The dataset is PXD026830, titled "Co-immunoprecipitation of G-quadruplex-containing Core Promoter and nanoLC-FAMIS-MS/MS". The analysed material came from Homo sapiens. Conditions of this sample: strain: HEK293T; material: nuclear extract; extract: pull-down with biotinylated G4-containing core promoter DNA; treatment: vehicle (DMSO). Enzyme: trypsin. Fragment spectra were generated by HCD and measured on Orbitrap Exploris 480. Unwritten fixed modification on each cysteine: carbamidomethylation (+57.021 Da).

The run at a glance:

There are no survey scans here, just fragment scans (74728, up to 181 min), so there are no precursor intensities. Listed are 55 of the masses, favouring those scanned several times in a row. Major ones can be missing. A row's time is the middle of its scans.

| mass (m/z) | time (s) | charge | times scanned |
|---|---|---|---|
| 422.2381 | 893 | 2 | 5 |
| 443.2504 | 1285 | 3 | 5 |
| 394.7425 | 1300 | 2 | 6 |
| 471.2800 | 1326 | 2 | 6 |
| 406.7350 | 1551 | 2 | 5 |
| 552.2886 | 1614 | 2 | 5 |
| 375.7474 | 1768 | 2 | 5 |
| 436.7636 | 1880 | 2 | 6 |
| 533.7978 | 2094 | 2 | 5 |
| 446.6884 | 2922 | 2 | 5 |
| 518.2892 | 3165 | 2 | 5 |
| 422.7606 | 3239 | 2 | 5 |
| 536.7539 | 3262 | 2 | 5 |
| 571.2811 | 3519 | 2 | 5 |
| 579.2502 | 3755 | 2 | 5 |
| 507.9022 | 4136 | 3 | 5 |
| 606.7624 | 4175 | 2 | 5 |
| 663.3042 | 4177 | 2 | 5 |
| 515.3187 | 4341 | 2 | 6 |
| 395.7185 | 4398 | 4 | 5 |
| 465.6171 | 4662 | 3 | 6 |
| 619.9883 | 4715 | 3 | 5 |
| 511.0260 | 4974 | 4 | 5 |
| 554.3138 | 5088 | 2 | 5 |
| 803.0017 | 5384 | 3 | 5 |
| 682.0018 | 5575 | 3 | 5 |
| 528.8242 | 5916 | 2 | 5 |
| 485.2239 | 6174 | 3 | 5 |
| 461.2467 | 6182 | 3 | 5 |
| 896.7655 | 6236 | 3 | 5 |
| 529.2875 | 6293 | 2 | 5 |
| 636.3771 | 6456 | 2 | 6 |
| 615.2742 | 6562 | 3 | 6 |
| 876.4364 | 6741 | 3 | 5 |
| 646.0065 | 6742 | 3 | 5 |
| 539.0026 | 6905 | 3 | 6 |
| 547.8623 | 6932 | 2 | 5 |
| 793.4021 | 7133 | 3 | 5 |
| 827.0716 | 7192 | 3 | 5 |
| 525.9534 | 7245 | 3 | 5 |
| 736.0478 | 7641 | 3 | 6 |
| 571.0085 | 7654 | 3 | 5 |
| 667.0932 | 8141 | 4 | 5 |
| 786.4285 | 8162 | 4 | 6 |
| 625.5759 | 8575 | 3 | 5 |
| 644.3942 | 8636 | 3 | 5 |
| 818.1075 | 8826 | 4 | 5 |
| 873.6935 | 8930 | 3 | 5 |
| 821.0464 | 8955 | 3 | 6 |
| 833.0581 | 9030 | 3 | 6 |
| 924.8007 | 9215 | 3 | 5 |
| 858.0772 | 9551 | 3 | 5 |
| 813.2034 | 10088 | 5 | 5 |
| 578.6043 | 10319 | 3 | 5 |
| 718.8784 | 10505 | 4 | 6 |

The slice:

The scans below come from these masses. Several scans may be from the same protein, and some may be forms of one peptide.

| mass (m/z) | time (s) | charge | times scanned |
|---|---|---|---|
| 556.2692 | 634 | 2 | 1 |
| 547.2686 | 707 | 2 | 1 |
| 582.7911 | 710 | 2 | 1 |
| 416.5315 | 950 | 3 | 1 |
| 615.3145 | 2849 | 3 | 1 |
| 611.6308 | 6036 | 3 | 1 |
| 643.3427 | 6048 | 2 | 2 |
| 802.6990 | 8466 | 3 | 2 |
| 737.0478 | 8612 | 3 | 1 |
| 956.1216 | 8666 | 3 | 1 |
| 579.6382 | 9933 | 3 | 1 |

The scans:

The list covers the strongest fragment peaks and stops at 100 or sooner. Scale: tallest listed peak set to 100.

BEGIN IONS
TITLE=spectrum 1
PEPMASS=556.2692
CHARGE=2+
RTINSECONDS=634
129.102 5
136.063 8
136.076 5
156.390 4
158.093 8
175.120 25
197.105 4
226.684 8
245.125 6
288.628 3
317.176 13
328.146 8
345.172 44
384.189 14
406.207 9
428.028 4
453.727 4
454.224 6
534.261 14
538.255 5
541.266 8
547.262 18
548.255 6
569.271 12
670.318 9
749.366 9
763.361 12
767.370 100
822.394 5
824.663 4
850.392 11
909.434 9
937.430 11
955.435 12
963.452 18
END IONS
Identified fragments: y1 +R at 175.120 | y4 +GSS at 406.207 | y5 +Y at 569.271 | y6 +T at 670.318 | y7 +P at 767.370 | y7^2 at 384.189 | b3 +MGR at 345.172 | b7 at 763.361 | b8 +S at 850.392 | b9 +S at 937.430 | y1-NH3 at 158.093 | y2-NH3 at 245.125 | y7-H2O at 749.366 | y8-NH3^2 at 453.727 | b3-NH3 at 328.146 | a3 at 317.176 | a8 at 822.394 | a9 at 909.434 | precursor-H2O^2 at 547.262 | immonium Y at 136.076
Candidates:
  MGRPTYGSSR (confidence 99%)

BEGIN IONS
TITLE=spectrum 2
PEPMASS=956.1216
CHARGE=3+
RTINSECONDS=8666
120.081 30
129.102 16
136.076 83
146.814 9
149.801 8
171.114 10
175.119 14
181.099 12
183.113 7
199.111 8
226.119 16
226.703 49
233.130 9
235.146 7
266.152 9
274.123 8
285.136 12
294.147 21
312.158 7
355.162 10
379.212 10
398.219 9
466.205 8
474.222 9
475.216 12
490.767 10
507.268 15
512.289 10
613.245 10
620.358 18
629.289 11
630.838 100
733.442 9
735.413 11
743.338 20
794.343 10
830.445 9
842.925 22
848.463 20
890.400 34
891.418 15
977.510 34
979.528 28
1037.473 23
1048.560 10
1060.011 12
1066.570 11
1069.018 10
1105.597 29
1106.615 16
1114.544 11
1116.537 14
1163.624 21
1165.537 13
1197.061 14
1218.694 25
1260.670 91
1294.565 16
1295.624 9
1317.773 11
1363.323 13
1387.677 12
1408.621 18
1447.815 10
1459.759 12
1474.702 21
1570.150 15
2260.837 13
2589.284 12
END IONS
Identified fragments: y7 at 735.413 | y9 +PF at 979.528 | y10 +S at 1066.570 | y11 +P at 1163.624 | y12 +P at 1260.670 | y12^2 at 630.838 | b2 +FH at 285.136 | b3 +L at 398.219 | b5 +CA at 629.289 | b6 +N at 743.338 | b7 +F at 890.400 | b8 +F at 1037.473 | b9 +Q at 1165.537 | b10 +E at 1294.565 | b11 +N at 1408.621 | y1-H2O at 129.102 | y10-H2O at 1048.560 | y16-NH3^2 at 842.925 | immonium F at 120.081
Candidates:
  FHLCANFFQENPTPPSPFGSMITVK (confidence 90%)

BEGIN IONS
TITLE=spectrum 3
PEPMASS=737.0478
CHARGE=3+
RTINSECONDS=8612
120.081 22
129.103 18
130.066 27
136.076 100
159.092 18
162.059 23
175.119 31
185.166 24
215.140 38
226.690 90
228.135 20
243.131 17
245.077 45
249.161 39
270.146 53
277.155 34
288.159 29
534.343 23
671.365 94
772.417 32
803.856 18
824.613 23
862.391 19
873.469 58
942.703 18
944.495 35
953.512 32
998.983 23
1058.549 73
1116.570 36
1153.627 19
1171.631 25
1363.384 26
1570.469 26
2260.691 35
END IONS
Identified fragments: y1 +R at 175.119 | y5 at 671.365 | y6 +T at 772.417 | y7 +T at 873.469 | y8 +A at 944.495 | y9 +N at 1058.549 | y10 +L at 1171.631 | b3 +SSL at 288.159 | y10-H2O at 1153.627 | b3-H2O at 270.146 | internal TL at 215.140 | internal LN at 228.135 | internal LY-CO at 249.161 | internal LY at 277.155 | immonium Y at 136.076
Candidates:
  SSLYLLMETLNATTPHYVR (confidence 90%)

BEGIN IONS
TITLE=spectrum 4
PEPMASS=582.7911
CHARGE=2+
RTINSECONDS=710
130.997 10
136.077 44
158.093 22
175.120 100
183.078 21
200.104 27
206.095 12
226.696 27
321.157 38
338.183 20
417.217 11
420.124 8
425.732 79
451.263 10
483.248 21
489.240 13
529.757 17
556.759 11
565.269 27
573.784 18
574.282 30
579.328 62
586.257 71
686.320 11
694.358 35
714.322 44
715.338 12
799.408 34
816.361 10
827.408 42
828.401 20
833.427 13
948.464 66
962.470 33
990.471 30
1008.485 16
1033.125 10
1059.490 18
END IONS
Identified fragments: y1 +R at 175.120 | y2 +Y at 338.183 | y3 +I at 451.263 | y4 +Q at 579.328 | y5 +D at 694.358 | y6^2 +R at 425.732 | y7^2 +D at 483.248 | b2 +AQ at 200.104 | b5 +DRD at 586.257 | b6 +Q at 714.322 | b7 +I at 827.408 | b8 +Y at 990.471 | y1-NH3 at 158.093 | y2-NH3 at 321.157 | y6-NH3 at 833.427 | y6-NH3^2 at 417.217 | y7-NH3 at 948.464 | b2-NH3 at 183.078 | a6 at 686.320 | a7 at 799.408 | a8 at 962.470 | precursor-H2O^2 at 573.784 | precursor-NH3^2 at 574.282 | immonium Y at 136.077
Candidates:
  AQDRDQIYR (confidence 99%)

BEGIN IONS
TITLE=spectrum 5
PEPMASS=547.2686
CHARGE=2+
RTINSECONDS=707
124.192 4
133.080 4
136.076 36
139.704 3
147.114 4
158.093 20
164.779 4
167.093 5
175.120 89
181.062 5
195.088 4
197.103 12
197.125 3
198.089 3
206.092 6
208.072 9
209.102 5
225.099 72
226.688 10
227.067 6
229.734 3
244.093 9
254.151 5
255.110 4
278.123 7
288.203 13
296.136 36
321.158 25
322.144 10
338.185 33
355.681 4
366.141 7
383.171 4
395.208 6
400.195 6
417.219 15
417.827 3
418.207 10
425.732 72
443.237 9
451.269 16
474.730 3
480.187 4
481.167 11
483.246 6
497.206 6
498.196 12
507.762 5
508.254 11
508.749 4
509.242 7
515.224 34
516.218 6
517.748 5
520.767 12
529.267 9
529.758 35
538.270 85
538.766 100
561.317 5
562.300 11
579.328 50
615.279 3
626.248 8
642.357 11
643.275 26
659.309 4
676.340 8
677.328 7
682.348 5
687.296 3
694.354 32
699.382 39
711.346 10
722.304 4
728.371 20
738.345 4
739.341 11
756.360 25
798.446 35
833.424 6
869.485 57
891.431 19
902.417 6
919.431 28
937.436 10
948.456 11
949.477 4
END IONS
Relative to scan 4, the neutral mass is about 71.05 Da lighter. The peaks in common include scan 4's y1, y2, y3, y4, y5, y6^2 and y7^2. Shifted by that mass: scan 4's b5 to 515.224 (b4 here), b7 to 756.360 (b6 here), b8 to 919.431 (b7 here).
Identified fragments: y1 +R at 175.120 | y2 +Y at 338.185 | y3 +I at 451.269 | y4 +Q at 579.328 | y5 +D at 694.354 | y6^2 +R at 425.732 | y7^2 +D at 483.246 | b2 +QD at 244.093 | b3 +R at 400.195 | b4 +D at 515.224 | b5^2 +Q at 322.144 | b6 +I at 756.360 | b7 +Y at 919.431 | y1-NH3 at 158.093 | y2-NH3 at 321.158 | y4-H2O at 561.317 | y4-NH3 at 562.300 | y5-H2O at 676.340 | y5-NH3 at 677.328 | y6-NH3 at 833.424 | y6-NH3^2 at 417.219 | y7-NH3 at 948.456 | y7-NH3^2 at 474.730 | b2-NH3 at 227.067 | b3-NH3 at 383.171 | b4-NH3 at 498.196 | b6-NH3 at 739.341 | a6 at 728.371 | a7 at 891.431 | precursor-H2O^2 at 538.270 | precursor-NH3^2 at 538.766 | immonium Y at 136.076
Candidates:
  QDRDQIYR (confidence 90%)

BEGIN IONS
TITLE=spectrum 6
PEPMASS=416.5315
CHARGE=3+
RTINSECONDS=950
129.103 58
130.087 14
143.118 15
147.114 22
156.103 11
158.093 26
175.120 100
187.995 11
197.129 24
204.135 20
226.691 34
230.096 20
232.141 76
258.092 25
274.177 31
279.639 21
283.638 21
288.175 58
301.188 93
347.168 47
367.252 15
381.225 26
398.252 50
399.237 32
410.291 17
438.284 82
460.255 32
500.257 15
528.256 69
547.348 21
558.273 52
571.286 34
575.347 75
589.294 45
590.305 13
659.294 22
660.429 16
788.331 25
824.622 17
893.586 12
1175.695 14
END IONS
Identified fragments: y1 +R at 175.120 | y2 +G at 232.141 | y3 +D at 347.168 | y4 +L at 460.255 | y5 +E at 589.294 | b5 at 528.256 | b6 +M at 659.294 | b7 +E at 788.331 | y1-NH3 at 158.093 | y5-H2O at 571.286 | a5 at 500.257
Candidates:
  ERANGMELDGR (confidence 99%)
Further peaks fit a co-eluting peptide: RPIAHLPCPGK (3+, m/z 415.90): y1 at 147.114 | y2 at 204.135 | y3 at 301.188 | b4 at 438.284 | y5 at 558.273 | b5 at 575.347

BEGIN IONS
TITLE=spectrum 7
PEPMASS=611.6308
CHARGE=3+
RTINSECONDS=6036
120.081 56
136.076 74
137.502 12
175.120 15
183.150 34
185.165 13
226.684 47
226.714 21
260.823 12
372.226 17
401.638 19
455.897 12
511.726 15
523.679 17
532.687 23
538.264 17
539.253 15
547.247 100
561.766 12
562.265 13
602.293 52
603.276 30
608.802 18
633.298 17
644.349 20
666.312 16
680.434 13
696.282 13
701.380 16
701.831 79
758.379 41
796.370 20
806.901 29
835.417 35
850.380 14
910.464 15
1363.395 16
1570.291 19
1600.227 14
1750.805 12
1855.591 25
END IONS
Identified fragments: y1 +R at 175.120 | y5 at 633.298 | y6 +Y at 796.370 | y11^2 at 666.312 | y12^2 +A at 701.831 | y13^2 +I at 758.379 | y14^2 +P at 806.901 | y15^2 +G at 835.417 | immonium Y at 136.076
Candidates:
  YGPIADVSIVYDQQSR and a sodium ion in place of a proton (+21.982 Da), position not fixed by the fragments (confidence 90%)

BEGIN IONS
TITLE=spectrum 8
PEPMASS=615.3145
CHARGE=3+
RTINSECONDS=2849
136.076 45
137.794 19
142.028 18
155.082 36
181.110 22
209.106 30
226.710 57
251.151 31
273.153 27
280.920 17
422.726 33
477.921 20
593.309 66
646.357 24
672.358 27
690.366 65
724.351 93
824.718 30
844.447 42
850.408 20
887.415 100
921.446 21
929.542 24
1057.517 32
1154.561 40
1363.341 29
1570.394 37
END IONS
Identified fragments: y5 at 593.309 | y6 +M at 724.351 | y7 +Y at 887.415 | y9 +GI at 1057.517 | y10 +P at 1154.561 | b6 at 690.366 | b8 +PG at 844.447 | b8^2 at 422.726 | b6-H2O at 672.358 | internal PG at 155.082 | immonium Y at 136.076
Candidates:
  RPHTPTPGIYMGRPTY (confidence 90%)

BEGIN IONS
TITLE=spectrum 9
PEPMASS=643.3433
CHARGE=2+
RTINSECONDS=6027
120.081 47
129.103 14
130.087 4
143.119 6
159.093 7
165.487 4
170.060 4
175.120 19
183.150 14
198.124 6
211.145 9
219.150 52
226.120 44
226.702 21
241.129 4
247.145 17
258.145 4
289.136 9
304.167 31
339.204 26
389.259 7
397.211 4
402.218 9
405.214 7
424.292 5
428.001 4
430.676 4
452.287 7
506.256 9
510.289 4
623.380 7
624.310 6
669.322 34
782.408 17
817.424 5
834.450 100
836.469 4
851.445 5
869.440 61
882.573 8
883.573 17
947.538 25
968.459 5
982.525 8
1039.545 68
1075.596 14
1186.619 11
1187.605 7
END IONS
Identified fragments: y1 +R at 175.120 | y3 +TE at 405.214 | y4 +T at 506.256 | y5 +Y at 669.322 | y6 +L at 782.408 | y7 +S at 869.440 | y9 +GL at 1039.545 | y10 +F at 1186.619 | b2 +VF at 247.145 | b3 +G at 304.167 | b9 at 982.525 | a2 at 219.150 | internal GLS at 258.145 | immonium F at 120.081
Candidates:
  VFGLSLYTTER (confidence 99%)

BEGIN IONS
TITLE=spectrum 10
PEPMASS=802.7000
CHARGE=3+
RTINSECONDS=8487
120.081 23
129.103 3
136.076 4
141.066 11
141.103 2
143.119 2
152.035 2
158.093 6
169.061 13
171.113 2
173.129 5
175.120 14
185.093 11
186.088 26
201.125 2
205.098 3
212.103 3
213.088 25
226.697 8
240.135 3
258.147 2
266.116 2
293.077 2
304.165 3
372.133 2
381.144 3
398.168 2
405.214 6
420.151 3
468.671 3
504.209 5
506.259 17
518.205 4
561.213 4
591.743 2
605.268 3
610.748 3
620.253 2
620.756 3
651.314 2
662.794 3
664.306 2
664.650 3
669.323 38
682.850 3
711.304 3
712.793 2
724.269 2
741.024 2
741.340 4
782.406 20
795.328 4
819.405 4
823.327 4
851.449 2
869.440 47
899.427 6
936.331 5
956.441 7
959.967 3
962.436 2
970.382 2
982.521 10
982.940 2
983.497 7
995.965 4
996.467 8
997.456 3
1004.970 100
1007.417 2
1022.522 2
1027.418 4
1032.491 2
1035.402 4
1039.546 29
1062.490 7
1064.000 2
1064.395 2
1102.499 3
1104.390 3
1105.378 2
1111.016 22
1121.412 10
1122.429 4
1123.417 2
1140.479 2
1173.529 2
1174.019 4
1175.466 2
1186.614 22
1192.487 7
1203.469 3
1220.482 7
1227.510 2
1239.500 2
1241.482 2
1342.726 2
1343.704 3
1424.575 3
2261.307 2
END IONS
Identified fragments: none
Candidates: unknown

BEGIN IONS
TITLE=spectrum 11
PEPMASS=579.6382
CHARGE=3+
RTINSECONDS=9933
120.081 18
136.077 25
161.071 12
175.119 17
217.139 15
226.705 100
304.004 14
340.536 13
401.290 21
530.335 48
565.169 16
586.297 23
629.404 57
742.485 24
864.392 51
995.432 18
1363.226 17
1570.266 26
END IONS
Identified fragments: y1 +R at 175.119 | y3 +IL at 401.290 | y4 +E at 530.335 | y5 +V at 629.404 | y6 +L at 742.485 | b2^2 +NR at 136.077 | b5 +DTV at 586.297 | b7 +YD at 864.392 | b8 +M at 995.432
Candidates:
  NRDTVYDMLVEILR (confidence 99%)

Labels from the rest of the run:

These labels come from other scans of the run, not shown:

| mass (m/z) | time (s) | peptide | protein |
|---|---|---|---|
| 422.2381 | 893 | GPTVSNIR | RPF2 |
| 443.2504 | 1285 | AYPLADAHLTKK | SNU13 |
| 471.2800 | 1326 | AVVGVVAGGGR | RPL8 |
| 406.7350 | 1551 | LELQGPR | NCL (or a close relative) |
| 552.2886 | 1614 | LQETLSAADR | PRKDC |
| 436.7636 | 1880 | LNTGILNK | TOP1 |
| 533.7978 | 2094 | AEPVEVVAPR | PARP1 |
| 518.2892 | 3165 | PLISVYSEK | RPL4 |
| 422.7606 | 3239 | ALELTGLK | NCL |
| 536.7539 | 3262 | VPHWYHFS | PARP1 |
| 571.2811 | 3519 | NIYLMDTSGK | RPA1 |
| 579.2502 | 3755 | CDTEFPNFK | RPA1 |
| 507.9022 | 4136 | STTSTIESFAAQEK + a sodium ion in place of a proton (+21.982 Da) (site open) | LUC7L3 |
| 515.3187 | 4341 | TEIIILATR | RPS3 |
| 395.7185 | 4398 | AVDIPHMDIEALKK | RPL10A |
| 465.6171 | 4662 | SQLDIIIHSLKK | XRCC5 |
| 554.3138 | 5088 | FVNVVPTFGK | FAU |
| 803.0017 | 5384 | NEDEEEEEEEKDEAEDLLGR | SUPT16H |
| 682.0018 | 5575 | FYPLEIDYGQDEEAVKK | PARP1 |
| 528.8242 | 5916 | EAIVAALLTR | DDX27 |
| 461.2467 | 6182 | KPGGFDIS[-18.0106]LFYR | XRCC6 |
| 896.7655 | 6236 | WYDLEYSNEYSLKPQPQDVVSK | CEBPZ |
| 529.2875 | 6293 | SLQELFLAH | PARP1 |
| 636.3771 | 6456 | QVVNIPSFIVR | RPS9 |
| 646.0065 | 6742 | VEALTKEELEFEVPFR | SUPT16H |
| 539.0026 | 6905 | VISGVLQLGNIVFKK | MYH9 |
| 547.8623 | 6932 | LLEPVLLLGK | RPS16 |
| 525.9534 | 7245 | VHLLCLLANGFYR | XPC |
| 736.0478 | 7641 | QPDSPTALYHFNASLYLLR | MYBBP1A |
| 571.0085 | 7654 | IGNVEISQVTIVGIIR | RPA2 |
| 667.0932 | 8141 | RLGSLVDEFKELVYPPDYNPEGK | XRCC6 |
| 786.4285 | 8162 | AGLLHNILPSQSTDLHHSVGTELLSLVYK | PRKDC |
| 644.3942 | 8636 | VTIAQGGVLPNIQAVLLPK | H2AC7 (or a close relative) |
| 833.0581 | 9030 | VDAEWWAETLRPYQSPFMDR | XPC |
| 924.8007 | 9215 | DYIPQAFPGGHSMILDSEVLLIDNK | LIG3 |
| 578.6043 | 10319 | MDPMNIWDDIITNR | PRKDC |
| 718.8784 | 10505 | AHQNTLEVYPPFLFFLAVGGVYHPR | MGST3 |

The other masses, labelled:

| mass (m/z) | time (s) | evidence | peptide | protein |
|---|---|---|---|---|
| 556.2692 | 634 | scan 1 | MGRPTYGSSR | TRA2B |
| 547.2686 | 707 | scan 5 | QDRDQIYR | TRA2B |
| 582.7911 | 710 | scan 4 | AQDRDQIYR | TRA2B |
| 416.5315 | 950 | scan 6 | ERANGMELDGR | TRA2B (or a close relative) |
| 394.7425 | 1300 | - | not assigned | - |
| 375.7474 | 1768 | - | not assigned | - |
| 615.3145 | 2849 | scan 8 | RPHTPTPGIYMGRPTY | TRA2B |
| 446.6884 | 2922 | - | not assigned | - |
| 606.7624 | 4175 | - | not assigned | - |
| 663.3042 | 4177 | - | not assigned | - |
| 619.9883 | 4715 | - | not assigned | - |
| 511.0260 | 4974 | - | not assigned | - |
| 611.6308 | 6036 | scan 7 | YGPIADVSIVYDQQSR with a sodium ion in place of a proton (+21.982 Da); the site is not settled | TRA2B |
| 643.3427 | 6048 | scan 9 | VFGLSLYTTER | TRA2B (or a close relative) |
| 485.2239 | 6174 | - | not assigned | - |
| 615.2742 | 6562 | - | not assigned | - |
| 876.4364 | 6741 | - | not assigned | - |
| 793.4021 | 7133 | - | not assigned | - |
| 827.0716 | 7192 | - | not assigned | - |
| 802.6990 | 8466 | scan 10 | not assigned | - |
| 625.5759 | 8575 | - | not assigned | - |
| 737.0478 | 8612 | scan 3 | SSLYLLMETLNATTPHYVR | MYO5C |
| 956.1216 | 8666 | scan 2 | FHLCANFFQENPTPPSPFGSMITVK | MYO5C |
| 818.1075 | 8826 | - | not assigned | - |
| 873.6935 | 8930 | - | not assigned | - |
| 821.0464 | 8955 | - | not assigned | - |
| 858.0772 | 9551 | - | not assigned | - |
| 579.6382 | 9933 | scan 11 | NRDTVYDMLVEILR | MYO5C |
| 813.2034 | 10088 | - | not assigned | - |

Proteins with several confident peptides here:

- Scans 1, 4, 5, 6, 7, 8 and 9: 7 peptides of Transformer-2 protein homolog beta (TRA2B, P62995). These scans cover residues 122-132, 141-156, 177-187, 198-217 and 253-261 of its 288 residues. 2 of the peptides could also come from a close relative.
- Scans 2, 3 and 11: 3 peptides of Unconventional myosin-Vc (MYO5C, Q9NQX4). These scans cover residues 566-579, 583-607 and 630-648 of its 1742 residues.